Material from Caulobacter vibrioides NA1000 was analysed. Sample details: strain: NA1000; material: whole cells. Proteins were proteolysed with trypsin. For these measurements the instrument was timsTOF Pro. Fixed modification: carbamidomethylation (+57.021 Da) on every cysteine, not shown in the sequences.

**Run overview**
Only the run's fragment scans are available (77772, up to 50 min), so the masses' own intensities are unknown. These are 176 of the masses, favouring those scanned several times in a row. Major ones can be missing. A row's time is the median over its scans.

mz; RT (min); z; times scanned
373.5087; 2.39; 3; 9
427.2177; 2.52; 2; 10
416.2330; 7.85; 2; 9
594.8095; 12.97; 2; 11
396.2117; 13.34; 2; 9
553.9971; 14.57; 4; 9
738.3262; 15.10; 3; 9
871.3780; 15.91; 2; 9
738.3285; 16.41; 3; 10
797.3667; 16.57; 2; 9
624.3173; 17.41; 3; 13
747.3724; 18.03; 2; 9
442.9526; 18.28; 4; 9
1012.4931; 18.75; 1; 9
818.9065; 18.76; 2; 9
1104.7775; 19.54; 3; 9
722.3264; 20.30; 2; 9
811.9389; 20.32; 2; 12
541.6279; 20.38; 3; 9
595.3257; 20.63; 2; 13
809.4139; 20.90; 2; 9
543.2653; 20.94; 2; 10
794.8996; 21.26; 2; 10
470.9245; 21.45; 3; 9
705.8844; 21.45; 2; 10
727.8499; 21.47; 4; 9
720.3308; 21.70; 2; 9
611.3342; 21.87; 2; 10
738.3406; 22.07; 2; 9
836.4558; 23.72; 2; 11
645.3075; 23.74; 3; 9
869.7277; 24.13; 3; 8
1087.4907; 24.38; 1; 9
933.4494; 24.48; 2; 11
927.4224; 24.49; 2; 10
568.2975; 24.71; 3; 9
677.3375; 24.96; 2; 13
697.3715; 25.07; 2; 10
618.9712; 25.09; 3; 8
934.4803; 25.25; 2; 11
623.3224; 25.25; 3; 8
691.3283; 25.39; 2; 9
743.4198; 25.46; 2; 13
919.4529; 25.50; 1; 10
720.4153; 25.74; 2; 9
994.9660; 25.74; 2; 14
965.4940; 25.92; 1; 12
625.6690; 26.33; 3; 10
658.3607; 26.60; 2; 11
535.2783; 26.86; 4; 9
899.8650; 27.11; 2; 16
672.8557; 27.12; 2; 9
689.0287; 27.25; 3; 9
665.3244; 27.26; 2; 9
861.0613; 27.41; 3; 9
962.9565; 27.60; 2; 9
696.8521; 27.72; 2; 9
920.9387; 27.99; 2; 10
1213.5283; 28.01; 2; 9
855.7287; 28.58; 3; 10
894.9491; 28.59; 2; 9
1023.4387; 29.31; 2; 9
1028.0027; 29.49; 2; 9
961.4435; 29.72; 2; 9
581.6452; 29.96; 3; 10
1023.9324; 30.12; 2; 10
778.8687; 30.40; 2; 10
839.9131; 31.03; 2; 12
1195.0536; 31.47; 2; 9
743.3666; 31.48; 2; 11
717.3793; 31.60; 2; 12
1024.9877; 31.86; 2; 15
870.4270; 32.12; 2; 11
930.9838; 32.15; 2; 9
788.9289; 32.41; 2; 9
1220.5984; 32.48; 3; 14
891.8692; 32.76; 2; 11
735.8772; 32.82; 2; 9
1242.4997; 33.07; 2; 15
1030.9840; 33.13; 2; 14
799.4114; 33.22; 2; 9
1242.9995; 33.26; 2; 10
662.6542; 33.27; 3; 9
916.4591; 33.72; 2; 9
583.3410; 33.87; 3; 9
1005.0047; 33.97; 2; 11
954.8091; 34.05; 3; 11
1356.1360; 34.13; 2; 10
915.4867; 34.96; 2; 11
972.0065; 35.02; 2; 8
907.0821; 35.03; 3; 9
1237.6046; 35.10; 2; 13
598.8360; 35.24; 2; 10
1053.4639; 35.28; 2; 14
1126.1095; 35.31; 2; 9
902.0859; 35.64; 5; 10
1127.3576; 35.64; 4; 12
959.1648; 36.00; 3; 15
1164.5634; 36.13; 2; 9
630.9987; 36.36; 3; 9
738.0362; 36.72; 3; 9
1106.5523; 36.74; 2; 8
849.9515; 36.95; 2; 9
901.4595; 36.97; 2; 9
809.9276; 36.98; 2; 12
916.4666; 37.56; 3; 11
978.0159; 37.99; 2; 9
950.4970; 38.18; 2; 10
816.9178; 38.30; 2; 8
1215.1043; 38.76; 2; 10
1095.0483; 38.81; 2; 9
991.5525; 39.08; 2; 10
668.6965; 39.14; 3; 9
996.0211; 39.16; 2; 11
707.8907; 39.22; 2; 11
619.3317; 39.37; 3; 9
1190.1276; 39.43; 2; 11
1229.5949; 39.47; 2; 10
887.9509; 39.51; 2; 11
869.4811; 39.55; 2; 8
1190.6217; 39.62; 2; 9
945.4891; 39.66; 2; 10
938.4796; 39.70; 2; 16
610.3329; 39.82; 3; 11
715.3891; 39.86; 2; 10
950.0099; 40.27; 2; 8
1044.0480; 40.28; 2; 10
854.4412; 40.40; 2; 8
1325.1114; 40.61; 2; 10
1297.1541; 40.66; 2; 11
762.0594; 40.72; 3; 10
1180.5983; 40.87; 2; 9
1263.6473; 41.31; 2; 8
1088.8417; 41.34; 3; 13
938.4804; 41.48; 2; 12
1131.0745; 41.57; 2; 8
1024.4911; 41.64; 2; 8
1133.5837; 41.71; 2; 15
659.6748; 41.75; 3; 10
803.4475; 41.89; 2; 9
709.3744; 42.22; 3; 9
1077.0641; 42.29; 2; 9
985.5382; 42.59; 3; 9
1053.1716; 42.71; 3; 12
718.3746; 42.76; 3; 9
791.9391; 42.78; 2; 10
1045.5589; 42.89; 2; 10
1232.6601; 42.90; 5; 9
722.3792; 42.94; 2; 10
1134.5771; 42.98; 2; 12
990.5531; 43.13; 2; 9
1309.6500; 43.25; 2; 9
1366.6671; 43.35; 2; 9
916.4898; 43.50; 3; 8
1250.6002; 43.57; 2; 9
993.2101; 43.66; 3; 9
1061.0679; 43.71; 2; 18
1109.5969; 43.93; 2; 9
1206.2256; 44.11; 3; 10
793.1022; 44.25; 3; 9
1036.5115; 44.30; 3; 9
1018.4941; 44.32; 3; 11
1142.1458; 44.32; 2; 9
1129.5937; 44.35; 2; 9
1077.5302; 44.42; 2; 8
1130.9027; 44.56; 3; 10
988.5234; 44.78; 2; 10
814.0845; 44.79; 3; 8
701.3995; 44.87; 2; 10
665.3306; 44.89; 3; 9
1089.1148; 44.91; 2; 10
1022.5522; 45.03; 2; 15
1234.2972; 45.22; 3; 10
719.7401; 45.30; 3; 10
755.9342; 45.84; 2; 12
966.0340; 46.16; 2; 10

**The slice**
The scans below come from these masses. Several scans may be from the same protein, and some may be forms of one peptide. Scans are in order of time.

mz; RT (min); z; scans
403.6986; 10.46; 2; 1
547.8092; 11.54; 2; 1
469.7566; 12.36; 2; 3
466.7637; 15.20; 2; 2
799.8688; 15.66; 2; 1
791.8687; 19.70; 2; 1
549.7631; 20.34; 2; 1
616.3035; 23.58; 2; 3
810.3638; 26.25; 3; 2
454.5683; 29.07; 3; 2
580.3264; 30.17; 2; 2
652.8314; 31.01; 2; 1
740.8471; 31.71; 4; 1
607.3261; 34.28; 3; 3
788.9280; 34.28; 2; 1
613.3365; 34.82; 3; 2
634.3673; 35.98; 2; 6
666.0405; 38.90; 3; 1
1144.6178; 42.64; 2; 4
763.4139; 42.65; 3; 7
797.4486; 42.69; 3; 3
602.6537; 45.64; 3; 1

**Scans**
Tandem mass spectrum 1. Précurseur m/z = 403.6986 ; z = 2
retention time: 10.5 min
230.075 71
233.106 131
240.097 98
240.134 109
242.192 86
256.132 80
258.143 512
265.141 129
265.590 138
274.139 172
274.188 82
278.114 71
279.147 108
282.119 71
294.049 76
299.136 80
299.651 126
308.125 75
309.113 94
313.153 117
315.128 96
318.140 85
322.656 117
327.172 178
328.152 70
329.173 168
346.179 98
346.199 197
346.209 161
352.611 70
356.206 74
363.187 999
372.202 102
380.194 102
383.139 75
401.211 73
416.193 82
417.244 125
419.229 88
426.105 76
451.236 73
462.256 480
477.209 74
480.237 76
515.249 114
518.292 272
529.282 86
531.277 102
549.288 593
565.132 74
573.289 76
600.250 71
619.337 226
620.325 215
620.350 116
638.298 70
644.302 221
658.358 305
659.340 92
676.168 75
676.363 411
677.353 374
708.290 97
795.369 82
Candidate peptides:
1) EGASVSEK - 99%
Fragment annotation:
  363.187 y3
  549.288 y5
  258.143 y2-H2O
  462.256 y4
  677.353 y7
  620.325 y6
  274.139 internal SVS
  531.277 y5-H2O
  240.097 b3-H2O
  659.340 y7-H2O
  256.132 internal SVS-H2O

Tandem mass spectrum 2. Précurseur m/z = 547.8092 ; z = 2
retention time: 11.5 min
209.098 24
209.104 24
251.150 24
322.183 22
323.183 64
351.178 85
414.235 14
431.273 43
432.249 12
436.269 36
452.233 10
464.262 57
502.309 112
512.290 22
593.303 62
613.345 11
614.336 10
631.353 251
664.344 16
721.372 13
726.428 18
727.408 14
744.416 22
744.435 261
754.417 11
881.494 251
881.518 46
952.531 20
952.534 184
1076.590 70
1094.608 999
Candidate peptides:
1) AAAHLEAGAKR - 99%
Fragment annotation:
  1094.608 p
  744.435 y7
  631.353 y6
  881.494 y8
  952.534 y9
  502.309 y5
  351.178 b4
  323.183 a4
  593.303 b6
  464.262 b5
  431.273 y4
  436.269 a5
  209.104 internal AH
  251.150 internal HL
  512.290 y10(2+)
  726.428 y7-H2O
  664.344 b7
  727.408 y7-NH3
  721.372 b8
  432.249 y8-H2O(2+)
  613.345 y6-H2O
  452.233 b10-NH3(2+)

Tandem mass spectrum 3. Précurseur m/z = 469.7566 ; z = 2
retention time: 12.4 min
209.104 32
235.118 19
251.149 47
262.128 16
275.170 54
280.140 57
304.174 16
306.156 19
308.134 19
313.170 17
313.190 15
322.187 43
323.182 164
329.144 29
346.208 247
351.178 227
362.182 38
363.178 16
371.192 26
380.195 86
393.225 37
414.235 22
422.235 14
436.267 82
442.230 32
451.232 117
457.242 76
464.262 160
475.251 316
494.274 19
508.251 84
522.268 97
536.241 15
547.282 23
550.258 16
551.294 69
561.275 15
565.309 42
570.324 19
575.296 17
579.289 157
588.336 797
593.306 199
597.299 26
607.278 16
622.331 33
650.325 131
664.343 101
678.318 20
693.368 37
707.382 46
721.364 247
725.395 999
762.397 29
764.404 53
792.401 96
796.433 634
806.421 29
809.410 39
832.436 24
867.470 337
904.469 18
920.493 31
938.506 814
Against scan 2, this peptide measures about 156.11 Da lighter. Recurring here: that scan's b4, b5, b6, b7 and b8. Moved by the same mass: that scan's y4 to 275.170 (y3 here), y5 to 346.208 (y4 here), y6 to 475.251 (y5 here), y7 to 588.336 (y6 here), y8 to 725.395 (y7 here).
Candidate peptides:
1) AAAHLEAGAK - 99%
Fragment annotation:
  725.395 y7
  938.506 p
  588.336 y6
  796.433 y8
  867.470 y9
  475.251 y5
  721.364 b8
  346.208 y4
  351.178 b4
  593.306 b6
  323.182 a4
  464.262 b5
  451.232 internal AHLE
  664.343 b7
  792.401 b9
  380.195 internal HLE
  436.267 a5
  457.242 y5-H2O
  280.140 internal AAH
  275.170 y3
  764.404 a9
  251.149 internal HL
  707.382 y7-H2O
  322.187 internal AHL
  565.309 a6
  362.182 internal HLE-H2O
  393.225 internal AAHL
  693.368 a8
  209.104 internal AH
  329.144 internal EAGA
  371.192 internal LEAG
  570.324 y6-H2O
  575.296 b6-H2O

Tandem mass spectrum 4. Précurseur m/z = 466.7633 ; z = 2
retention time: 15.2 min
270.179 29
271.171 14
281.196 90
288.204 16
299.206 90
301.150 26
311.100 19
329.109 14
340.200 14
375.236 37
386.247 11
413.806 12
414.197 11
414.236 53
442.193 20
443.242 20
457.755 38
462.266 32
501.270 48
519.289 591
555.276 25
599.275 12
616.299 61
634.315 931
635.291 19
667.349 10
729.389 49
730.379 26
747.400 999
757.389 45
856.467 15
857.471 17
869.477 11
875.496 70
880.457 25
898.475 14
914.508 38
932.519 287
Candidate peptides:
1) GKLDGSSIR - 99%
Fragment annotation:
  747.400 y7
  634.315 y6
  519.289 y5
  932.519 p
  299.206 b3
  281.196 b3-H2O
  875.496 y8
  616.299 y6-H2O
  414.236 b4
  729.389 y7-H2O
  457.755 p-H2O(2+)
  375.236 y3
  462.266 y4
  730.379 y7-NH3
  288.204 y2

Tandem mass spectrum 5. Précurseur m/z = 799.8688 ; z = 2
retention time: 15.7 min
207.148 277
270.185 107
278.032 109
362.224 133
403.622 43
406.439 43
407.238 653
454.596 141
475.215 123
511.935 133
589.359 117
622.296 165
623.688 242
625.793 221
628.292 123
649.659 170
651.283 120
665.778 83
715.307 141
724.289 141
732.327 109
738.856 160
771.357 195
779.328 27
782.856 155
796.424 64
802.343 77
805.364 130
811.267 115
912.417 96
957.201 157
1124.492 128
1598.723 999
Candidate peptides:
1) GIVHSEM(+15.99)PEQDQGR - 90%
Fragment annotation:
  1598.723 p
  407.238 b4
  771.357 y13(2+)
  715.307 y6-NH3
  1124.492 b10
  732.327 y6
  270.185 b3
  912.417 y8-CH4SO

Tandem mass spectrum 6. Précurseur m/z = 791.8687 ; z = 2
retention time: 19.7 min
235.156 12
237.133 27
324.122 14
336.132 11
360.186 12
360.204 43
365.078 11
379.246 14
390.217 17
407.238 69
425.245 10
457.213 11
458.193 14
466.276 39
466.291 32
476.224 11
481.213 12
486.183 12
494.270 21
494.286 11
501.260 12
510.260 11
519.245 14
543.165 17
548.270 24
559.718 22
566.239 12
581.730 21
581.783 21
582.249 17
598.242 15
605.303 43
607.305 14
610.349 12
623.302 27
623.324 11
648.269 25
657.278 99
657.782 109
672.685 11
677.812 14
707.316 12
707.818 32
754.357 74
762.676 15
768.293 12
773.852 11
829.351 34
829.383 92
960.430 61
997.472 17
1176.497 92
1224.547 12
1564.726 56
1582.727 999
Candidate peptides:
1) GIVHSEMPEQDQGR - 90%
Fragment annotation:
  1582.727 p
  657.782 y11(2+) 13C
  657.278 y11(2+)
  1176.497 y10
  829.383 y7
  754.357 b7
  407.238 b4
  960.430 y8
  605.303 b6-H2O
  360.204 y3
  466.276 a5
  648.269 y11-H2O(2+)
  494.270 b5
  379.246 a4
  458.193 y4-NH3
  457.213 y4-H2O
  623.324 b6

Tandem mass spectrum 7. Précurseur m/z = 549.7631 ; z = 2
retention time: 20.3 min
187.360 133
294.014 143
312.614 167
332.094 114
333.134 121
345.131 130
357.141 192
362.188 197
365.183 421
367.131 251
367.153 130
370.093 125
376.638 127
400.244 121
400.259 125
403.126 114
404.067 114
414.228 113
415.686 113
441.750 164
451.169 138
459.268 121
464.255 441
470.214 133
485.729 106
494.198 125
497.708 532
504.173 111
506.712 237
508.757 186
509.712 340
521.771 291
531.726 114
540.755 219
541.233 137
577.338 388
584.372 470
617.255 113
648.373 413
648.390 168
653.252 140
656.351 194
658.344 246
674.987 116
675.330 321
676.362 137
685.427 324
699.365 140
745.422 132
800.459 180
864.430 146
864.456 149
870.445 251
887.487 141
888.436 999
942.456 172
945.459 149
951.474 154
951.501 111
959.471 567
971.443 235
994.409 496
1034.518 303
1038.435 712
Candidate peptides:
1) M(+15.99)SDTALVM(+15.99)AK - 99%
Fragment annotation:
  584.372 y6-CH4SO
  464.255 y4
  365.183 y3
  648.373 y6
  577.338 y5
  685.427 y7-CH4SO
  540.755 p-H2O(2+)
  951.474 y9
  864.456 y8
  887.487 y9-CH4SO
  332.094 b3-H2O
  617.255 b6-H2O
  504.173 b5-H2O

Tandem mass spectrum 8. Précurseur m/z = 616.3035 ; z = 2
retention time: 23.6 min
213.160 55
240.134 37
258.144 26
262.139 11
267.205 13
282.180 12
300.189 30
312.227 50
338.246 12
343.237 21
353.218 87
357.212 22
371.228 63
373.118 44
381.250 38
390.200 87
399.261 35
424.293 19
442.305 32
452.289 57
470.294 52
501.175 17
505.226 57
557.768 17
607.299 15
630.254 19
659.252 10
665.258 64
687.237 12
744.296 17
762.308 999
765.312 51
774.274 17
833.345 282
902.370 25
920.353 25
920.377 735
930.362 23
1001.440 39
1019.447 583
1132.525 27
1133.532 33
Candidate peptides:
1) VLVSAPCDGADK - 99%
Fragment annotation:
  762.308 y7
  920.377 y9
  1019.447 y10
  833.345 y8
  390.200 y4
  665.258 y6
  371.228 internal LVSA
  452.289 b5-H2O
  505.226 y5
  213.160 b2
  470.294 b5
  312.227 b3
  373.118 internal PCD
  1001.440 y10-H2O
  381.250 b4-H2O
  240.134 internal VSA-H2O
  399.261 b4
  1133.532 y11 13C
  442.305 a5
  300.189 internal LVS
  1132.525 y11
  258.144 internal VSA
  902.370 y9-H2O
  744.296 y7-H2O
  501.175 internal PCDGA
  557.768 y11-H2O(2+)
  607.299 p-H2O(2+)
  282.180 internal LVS-H2O
  262.139 y2

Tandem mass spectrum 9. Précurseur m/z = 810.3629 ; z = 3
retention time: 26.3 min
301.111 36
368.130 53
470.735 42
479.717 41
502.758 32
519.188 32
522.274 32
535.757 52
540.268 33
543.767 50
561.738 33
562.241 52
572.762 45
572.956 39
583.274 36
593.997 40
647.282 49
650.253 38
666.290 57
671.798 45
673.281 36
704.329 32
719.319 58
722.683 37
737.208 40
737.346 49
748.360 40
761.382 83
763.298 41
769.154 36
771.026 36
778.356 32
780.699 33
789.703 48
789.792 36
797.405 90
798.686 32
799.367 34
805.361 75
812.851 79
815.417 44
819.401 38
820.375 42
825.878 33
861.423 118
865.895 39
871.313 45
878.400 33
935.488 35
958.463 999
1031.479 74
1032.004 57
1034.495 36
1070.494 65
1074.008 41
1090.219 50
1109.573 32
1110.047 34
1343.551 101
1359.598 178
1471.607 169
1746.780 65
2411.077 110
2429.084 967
Candidate peptides:
1) GYM(+15.99)TTIHSYTGDQPTLDTM(+15.99)HK - 90%
Fragment annotation:
  958.463 y8
  2429.084 p
  1359.598 y12
  1471.607 b13
  861.423 y7
  1343.551 b12
  805.361 y14(2+)
  1031.479 y18(2+)
  1746.780 y15
  368.130 b3
  543.767 y9(2+)
  647.282 y5
  671.798 y12-NH3(2+)
  470.735 y8-H2O(2+)
  820.375 b7

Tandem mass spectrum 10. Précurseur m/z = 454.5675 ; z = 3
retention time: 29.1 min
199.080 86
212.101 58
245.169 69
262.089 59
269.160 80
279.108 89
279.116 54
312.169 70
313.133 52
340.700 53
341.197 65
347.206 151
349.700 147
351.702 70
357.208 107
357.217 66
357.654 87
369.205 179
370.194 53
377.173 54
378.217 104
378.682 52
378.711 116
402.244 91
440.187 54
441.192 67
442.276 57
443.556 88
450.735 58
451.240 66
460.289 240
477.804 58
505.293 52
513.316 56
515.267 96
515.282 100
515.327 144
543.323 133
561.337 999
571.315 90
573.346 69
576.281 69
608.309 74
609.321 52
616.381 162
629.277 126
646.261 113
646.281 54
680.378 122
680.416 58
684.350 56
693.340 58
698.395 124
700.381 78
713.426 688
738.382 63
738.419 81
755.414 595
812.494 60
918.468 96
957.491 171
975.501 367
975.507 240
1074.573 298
Candidate peptides:
1) WTVGYGHTLTAR - 90%
Fragment annotation:
  561.337 y5
  755.414 y7
  975.501 y9
  1074.573 y10
  460.289 y4
  369.205 y7-H2O(2+)
  957.491 y9-H2O
  347.206 y3
  349.700 y6(2+)
  543.323 y5-H2O
  698.395 y6
  680.378 y6-H2O
  378.217 y7(2+)
  918.468 y8
  451.240 y8-H2O(2+) 13C
  738.382 y7-NH3
  450.735 y8-H2O(2+)
  442.276 y4-H2O
  340.700 y6-H2O(2+)

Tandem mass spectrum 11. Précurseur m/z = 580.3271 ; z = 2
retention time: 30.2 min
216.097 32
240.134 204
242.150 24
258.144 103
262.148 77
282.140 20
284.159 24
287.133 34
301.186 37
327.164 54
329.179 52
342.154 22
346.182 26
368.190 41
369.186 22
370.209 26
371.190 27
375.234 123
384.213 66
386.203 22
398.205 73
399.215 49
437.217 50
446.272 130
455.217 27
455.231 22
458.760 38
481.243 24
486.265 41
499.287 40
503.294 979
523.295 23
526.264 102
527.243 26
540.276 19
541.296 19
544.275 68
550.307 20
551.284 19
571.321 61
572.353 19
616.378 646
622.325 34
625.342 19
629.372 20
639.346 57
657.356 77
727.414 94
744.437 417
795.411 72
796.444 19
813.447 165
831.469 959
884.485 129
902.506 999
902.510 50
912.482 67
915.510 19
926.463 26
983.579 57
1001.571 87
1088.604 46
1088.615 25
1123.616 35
Candidate peptides:
1) ASVASQLGAISR - 99%
Fragment annotation:
  902.506 y9
  503.294 y5
  831.469 y8
  616.378 y6
  744.437 y7
  240.134 b3-H2O
  813.447 y8-H2O
  446.272 y4
  884.485 y9-H2O
  375.234 y3
  258.144 b3
  526.264 b6-H2O
  727.414 y7-NH3
  1001.571 y10
  657.356 b7
  262.148 y2
  398.205 b5-H2O
  544.275 b6
  571.321 p-H2O(2+)
  639.346 b7-H2O
  329.179 b4
  1088.604 y11
  486.265 y5-NH3
  301.186 a4
  287.133 internal ASQ
  216.097 internal SQ
  370.209 internal QLGA
  527.243 b6-NH3
  242.150 internal QL
  386.203 internal VASQ

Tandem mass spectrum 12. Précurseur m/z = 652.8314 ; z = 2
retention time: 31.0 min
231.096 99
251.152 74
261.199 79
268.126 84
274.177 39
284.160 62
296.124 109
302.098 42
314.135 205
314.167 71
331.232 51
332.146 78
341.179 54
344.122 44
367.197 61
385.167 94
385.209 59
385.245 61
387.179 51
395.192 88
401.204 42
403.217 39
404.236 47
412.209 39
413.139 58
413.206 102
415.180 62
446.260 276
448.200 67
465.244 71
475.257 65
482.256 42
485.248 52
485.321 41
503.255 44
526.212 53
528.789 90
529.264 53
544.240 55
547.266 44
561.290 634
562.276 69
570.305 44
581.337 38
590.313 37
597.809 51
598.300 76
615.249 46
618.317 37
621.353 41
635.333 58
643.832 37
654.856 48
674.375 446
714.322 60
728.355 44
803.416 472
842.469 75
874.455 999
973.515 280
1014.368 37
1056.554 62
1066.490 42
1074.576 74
Candidate peptides:
1) ETTVAELN(+0.98)DALK - 99%
Fragment annotation:
  874.455 y8
  561.290 y5
  803.416 y7
  674.375 y6
  973.515 y9
  446.260 y4
  314.135 b3-H2O
  413.206 b4-H2O
  231.096 b2
  528.789 y10-H2O(2+)
  332.146 b3
  1074.576 y10
  1056.554 y10-H2O
  415.180 internal LN(+0.98)DA
  529.264 y10-NH3(2+)
  331.232 y3
  401.204 internal TVAE
  302.098 internal N(+0.98)DA
  643.832 p-H2O(2+)

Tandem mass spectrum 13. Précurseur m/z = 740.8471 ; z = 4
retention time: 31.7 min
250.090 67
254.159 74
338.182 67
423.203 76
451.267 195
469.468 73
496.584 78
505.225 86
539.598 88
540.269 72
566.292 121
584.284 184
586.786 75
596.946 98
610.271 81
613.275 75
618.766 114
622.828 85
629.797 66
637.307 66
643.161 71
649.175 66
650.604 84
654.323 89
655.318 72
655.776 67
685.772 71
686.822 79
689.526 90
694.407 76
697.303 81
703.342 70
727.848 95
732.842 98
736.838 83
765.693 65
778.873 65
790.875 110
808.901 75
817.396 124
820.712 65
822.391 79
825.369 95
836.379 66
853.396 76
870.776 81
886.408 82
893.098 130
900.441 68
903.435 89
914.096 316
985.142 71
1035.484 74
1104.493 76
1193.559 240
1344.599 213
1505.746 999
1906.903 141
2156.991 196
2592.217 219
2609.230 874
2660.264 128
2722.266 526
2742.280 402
Candidate peptides:
1) GYMTTIHSYTGDQPTLDTM(+15.99)HKDLYR - 99%
Fragment annotation:
  1505.746 y12
  2609.230 y22
  2722.266 y23-H2O
  914.096 y23(3+)
  2592.217 y22-NH3
  2156.991 y18
  451.267 y3
  1906.903 y16
  817.396 y13(2+)
  566.292 y4
  654.323 y10(2+)
  903.435 y15(2+)
  1035.484 y17(2+)
  540.269 y8(2+)
  338.182 y2

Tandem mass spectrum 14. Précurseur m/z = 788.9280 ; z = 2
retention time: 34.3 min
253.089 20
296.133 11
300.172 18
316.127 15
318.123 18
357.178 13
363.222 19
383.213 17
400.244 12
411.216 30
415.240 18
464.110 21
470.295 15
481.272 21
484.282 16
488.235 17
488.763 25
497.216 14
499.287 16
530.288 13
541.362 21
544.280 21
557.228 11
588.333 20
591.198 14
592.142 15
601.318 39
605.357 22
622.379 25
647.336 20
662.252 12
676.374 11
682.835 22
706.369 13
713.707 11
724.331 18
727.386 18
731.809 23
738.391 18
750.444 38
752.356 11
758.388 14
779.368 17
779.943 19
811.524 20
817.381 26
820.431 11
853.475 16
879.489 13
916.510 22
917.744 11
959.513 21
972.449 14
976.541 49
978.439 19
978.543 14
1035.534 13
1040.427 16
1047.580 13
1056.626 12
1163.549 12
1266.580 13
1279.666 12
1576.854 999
Candidate peptides:
1) VLWMAPEGAPPRPR - 90%
Fragment annotation:
  1576.854 p
  976.541 y9
  601.318 b5
  750.444 y7
  488.763 y9(2+)
  622.379 y5
  682.835 y12(2+)
  605.357 y5-NH3
  959.513 y9-NH3
  530.288 b4
  879.489 y8
  1047.580 y10

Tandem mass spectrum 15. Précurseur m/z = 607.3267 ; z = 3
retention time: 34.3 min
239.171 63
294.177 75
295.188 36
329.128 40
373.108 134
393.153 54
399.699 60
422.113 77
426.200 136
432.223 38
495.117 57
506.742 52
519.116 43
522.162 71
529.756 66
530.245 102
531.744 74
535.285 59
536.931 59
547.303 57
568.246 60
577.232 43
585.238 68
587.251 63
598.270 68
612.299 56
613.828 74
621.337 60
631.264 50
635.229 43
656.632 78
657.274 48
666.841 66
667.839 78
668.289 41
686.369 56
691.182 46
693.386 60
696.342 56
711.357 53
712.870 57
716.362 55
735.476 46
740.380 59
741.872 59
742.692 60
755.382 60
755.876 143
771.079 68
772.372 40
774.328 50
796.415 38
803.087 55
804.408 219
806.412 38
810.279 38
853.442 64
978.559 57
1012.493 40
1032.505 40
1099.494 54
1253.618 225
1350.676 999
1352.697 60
Against scan 8, this peptide measures about 588.37 Da heavier. Moved by the same mass: scan 8's y4 to 978.559 (y9 here), y6 to 1253.618 (y11 here), y7 to 1350.676 (y12 here).
Candidate peptides:
1) VLVSAPCDGADKTIVFK - 99%
Fragment annotation:
  1350.676 y12
  1253.618 y11
  804.408 y15(2+)
  294.177 y2
  755.382 b15-NH3(2+)
  547.303 y10(2+)
  978.559 y9
  711.357 y13(2+)
  735.476 y6
  329.128 internal APC
  295.188 y5-H2O(2+)

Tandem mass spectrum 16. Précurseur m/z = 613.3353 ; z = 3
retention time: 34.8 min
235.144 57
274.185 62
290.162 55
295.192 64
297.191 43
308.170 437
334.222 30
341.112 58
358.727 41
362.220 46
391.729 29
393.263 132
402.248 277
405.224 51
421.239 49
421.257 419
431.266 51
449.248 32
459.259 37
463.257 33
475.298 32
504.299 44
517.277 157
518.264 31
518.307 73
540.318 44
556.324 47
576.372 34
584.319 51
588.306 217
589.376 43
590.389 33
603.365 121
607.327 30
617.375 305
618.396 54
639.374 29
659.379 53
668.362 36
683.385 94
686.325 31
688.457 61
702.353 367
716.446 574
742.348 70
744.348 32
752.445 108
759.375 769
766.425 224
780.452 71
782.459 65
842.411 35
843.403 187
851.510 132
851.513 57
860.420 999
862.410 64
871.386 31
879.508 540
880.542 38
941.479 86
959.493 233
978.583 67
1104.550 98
Candidate peptides:
1) LGHIPVVYVTGNADQVR - 99%
Fragment annotation:
  860.420 y8
  759.375 y7
  716.446 b7
  879.508 b8
  308.170 b3
  421.257 b4
  702.353 y6
  617.375 b6
  402.248 y3
  959.493 y9
  588.306 y5
  843.403 y8-NH3
  517.277 y4
  393.263 a4
  1104.550 y10-H2O
  941.479 y9-H2O
  518.307 b5
  742.348 y7-NH3
  978.583 b9
  274.185 y2
  851.513 a8
  290.162 b3-H2O
  659.379 internal PVVYVT
  405.224 internal GHIP
  540.318 b10(2+)
  358.727 b7(2+)
  459.259 internal PVVY
  842.411 y8-H2O
  463.257 internal VYVT
  607.327 p-H2O(3+)

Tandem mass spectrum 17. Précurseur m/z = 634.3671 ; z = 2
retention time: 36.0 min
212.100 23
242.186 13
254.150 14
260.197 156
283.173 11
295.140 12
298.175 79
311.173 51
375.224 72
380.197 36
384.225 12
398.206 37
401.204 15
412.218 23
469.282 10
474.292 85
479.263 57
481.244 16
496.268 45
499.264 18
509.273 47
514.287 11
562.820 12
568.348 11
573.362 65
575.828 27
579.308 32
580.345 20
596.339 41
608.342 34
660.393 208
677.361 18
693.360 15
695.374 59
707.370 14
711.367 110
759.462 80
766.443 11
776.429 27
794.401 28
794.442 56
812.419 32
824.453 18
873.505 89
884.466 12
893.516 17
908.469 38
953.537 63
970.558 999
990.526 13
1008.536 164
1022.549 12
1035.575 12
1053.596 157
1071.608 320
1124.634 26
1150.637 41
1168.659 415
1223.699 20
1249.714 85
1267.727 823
Candidate peptides:
1) VPTPNVSVVDLK - 99%
Fragment annotation:
  970.558 y9
  1267.727 p
  1168.659 y11
  1071.608 y10
  660.393 y6
  1008.536 b10
  1053.596 y10-H2O
  260.197 y2
  873.505 y8
  474.292 y4
  759.462 y7
  298.175 b3
  375.224 y3
  573.362 y5
  953.537 y9-NH3
  695.374 b7
  794.442 b8
  311.173 internal PNV
  509.273 b5
  1150.637 y11-H2O
  596.339 internal PNVSVV
  398.206 internal PNVS
  608.342 b6
  776.429 b8-H2O
  575.828 y11-H2O(2+)
  412.218 internal TPNV
  580.345 a6
  677.361 b7-H2O
  893.516 b9
  401.204 internal SVVD
  242.186 y2-H2O
  990.526 b10-H2O
  766.443 a8

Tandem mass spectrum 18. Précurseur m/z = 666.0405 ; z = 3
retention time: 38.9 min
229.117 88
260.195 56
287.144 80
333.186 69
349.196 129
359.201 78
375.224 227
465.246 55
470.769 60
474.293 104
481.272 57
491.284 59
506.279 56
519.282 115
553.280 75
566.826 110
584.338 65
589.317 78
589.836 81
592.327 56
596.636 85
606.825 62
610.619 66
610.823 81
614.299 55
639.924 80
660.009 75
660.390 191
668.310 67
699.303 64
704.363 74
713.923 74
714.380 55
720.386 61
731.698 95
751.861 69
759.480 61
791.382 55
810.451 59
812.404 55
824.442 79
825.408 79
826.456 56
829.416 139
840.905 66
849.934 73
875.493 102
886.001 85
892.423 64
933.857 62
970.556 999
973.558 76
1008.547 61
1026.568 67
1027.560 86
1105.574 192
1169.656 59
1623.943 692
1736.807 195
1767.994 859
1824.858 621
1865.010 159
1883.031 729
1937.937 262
Compared with scan 17, the neutral mass is about 728.38 Da heavier. Shared peaks include scan 17's y2, y3, y4, y6 and y9. Shifted by that mass: that scan's b3 to 1026.568 (b10 here).
Candidate peptides:
1) LDGSSIRVPTPNVSVVDLK - 90%
Fragment annotation:
  970.556 y9
  1767.994 y17
  1883.031 y18
  1623.943 y15
  375.224 y3
  660.390 y6
  1865.010 y18-H2O
  474.293 y4
  875.493 y17-H2O(2+)
  229.117 b2
  610.823 b12-NH3(2+)
  1026.568 b10
  1008.547 b10-H2O
  810.451 b8-H2O
  260.195 y2

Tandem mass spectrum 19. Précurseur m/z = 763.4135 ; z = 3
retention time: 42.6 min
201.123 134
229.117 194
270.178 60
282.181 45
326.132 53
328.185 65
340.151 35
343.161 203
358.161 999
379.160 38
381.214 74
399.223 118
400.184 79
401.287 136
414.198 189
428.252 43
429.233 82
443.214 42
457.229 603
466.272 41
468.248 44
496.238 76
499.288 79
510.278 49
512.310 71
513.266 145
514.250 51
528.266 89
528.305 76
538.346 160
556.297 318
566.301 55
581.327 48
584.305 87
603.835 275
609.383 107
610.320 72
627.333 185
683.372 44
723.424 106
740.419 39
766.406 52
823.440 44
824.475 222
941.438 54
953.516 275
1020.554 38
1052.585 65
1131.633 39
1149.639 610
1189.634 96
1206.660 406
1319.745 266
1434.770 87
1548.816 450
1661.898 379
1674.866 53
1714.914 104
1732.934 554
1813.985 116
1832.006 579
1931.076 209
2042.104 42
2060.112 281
Candidate peptides:
1) DIEVVAINDLGPVETNAHLLR - 99%
Fragment annotation:
  358.161 b3
  1149.639 y10
  457.229 b4
  1832.006 y17
  1732.934 y16
  1548.816 y14
  1206.660 y11
  1661.898 y15
  556.297 b5
  2060.112 y19
  953.516 y8
  603.835 y11(2+)
  1319.745 y12
  824.475 y7
  1931.076 y18
  343.161 internal IND
  229.117 b2
  414.198 internal AIND
  627.333 b6
  538.346 y4
  401.287 y3
  201.123 a2
  399.223 internal EVVA
  1813.985 y17-H2O
  609.383 y5
  723.424 y6
  1714.914 y16-H2O
  1189.634 y11-NH3
  1434.770 y13
  429.233 a4
  400.184 internal NDLG
  528.305 a5
  328.185 internal EVV
  1052.585 y9
  2042.104 y19-H2O
  740.419 b7
  1131.633 y10-H2O
  340.151 b3-H2O

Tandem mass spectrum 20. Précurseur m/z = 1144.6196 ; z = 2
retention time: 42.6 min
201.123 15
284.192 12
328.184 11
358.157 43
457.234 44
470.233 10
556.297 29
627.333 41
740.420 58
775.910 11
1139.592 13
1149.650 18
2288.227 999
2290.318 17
The same neutral mass as scan 19, in a different charge state and at about the same time. The peaks in common include scan 19's b3, b4, b5, b6, b7 and y10.
Candidate peptides:
1) DIEVVAINDLGPVETNAHLLR - 90%
Fragment annotation:
  2288.227 p
  740.420 b7
  457.234 b4
  358.157 b3
  627.333 b6
  556.297 b5
  1149.650 y10
  201.123 a2
  1139.592 b11

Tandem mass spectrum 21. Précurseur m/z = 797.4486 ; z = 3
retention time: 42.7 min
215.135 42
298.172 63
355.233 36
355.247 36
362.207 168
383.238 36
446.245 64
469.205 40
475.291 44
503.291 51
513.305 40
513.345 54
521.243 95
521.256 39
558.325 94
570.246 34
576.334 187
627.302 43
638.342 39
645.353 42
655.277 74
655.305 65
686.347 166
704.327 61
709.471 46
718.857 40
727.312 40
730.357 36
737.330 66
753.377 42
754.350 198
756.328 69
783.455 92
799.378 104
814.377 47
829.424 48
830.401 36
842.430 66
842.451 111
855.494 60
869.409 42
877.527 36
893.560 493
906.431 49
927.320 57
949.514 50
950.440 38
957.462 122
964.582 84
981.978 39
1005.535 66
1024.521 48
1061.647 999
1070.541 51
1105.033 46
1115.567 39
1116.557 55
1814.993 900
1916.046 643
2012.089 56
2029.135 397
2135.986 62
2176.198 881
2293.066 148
Candidate peptides:
1) TLFLTPANGEWVPAPSPVLRPK - 90%
Fragment annotation:
  1061.647 y10
  1814.993 y17
  2176.198 y20
  1916.046 y18
  893.560 y8
  2029.135 y19
  576.334 b5
  362.207 b3
  558.325 b5-H2O
  964.582 y9
  2012.089 y19-NH3
  513.345 y4
  949.514 y18-H2O(2+)
  709.471 y6
  475.291 b4
  469.205 internal PANGE
  383.238 y3-NH3
  355.233 y6(2+)
Likely interfering peptide: IMFEIDGVPDDIAR/2 at m/z 795.89, with b4 521.243, y6 686.347, y9 957.462, y10 1070.541

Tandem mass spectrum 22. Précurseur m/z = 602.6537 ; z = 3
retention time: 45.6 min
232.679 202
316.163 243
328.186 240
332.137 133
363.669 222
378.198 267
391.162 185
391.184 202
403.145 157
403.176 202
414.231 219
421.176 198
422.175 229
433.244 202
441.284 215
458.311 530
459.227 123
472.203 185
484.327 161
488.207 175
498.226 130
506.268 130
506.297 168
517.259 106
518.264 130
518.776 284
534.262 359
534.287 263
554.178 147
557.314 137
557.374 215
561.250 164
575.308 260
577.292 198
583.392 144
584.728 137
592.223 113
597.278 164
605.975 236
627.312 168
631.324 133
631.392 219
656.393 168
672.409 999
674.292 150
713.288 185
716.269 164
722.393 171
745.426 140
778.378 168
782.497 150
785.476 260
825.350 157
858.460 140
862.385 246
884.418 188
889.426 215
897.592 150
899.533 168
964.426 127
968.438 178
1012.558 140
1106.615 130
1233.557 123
Candidate peptides:
1) HPDAIPFENLDVLLGR - 99%
Fragment annotation:
  672.409 y6
  458.311 y4
  534.262 b5
  785.476 y7
  316.163 b6(2+)
  328.186 y6-NH3(2+)
  441.284 y4-NH3
  557.374 y5
  889.426 b8-H2O
  403.176 b4-H2O
  421.176 b4
  391.162 internal FEN
  472.203 internal ENLD
  778.378 b7
  899.533 y8
  332.137 b3-H2O
  631.324 b6
  506.268 y9-NH3(2+)

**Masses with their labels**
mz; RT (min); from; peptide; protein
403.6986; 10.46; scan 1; EGASVSEK; spmX
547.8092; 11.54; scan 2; AAAHLEAGAKR; Glyceraldehyde 3-phosphate dehydrogenase (A0A0H3CEP3)
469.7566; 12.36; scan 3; AAAHLEAGAK; Glyceraldehyde 3-phosphate dehydrogenase (A0A0H3CEP3)
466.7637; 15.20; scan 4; GKLDGSSIR; Glyceraldehyde 3-phosphate dehydrogenase (A0A0H3CEP3)
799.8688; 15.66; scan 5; GIVHSEM(+15.99)PEQDQGR; CC_0481
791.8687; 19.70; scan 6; GIVHSEMPEQDQGR; CC_0481
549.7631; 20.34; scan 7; M(+15.99)SDTALVM(+15.99)AK; Glyceraldehyde 3-phosphate dehydrogenase (A0A0H3CEP3)
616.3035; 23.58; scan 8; VLVSAPCDGADK; Glyceraldehyde 3-phosphate dehydrogenase (A0A0H3CEP3)
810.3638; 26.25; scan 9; GYM(+15.99)TTIHSYTGDQPTLDTM(+15.99)HK; Glyceraldehyde 3-phosphate dehydrogenase (A0A0H3CEP3)
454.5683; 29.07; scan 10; WTVGYGHTLTAR; spmX
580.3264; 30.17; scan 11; ASVASQLGAISR; Glycosyltransferase family 1 protein (A0A0H3J1H3)
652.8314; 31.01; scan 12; ETTVAELN(+0.98)DALK; Glyceraldehyde 3-phosphate dehydrogenase (A0A0H3CEP3)
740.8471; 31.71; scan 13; GYMTTIHSYTGDQPTLDTM(+15.99)HKDLYR; Glyceraldehyde 3-phosphate dehydrogenase (A0A0H3CEP3)
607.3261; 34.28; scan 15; VLVSAPCDGADKTIVFK; Glyceraldehyde 3-phosphate dehydrogenase (A0A0H3CEP3)
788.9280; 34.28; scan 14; VLWMAPEGAPPRPR; Arylamine N-acetyltransferase (A0A0H3C732)
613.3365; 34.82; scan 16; LGHIPVVYVTGNADQVR; Response regulatory domain-containing protein (A0A258D930)
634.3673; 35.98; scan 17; VPTPNVSVVDLK; Glyceraldehyde 3-phosphate dehydrogenase (A0A0H3CEP3)
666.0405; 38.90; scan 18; LDGSSIRVPTPNVSVVDLK; Glyceraldehyde 3-phosphate dehydrogenase (A0A0H3CEP3)
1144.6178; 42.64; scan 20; DIEVVAINDLGPVETNAHLLR; Glyceraldehyde 3-phosphate dehydrogenase (A0A0H3CEP3)
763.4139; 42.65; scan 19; DIEVVAINDLGPVETNAHLLR; Glyceraldehyde 3-phosphate dehydrogenase (A0A0H3CEP3)
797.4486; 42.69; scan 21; TLFLTPANGEWVPAPSPVLRPK; spmX
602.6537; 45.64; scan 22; HPDAIPFENLDVLLGR; Arylamine N-acetyltransferase (A0A0H3C732)

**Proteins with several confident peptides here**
- Scans 1, 10 and 21: 3 peptides of Lysozyme (spmX, A0A0H3C9Y4). These scans cover residues 33-52 and 145-166 of its 431 residues.
- Scans 2, 3, 4, 7, 8, 9, 12, 13, 15, 17, 18, 19 and 20: 12 peptides of Glyceraldehyde 3-phosphate dehydrogenase (CCNA_03358, A0A0H3CEP3). These scans cover residues 28-48, 108-135, 174-198, 226-246, 252-263 and 324-333 of its 335 residues.
- Scans 14 and 22: 2 peptides of Arylamine N-acetyltransferase (CCNA_01634, A0A0H3C732). These scans cover residues 38-53 and 100-113 of its 283 residues.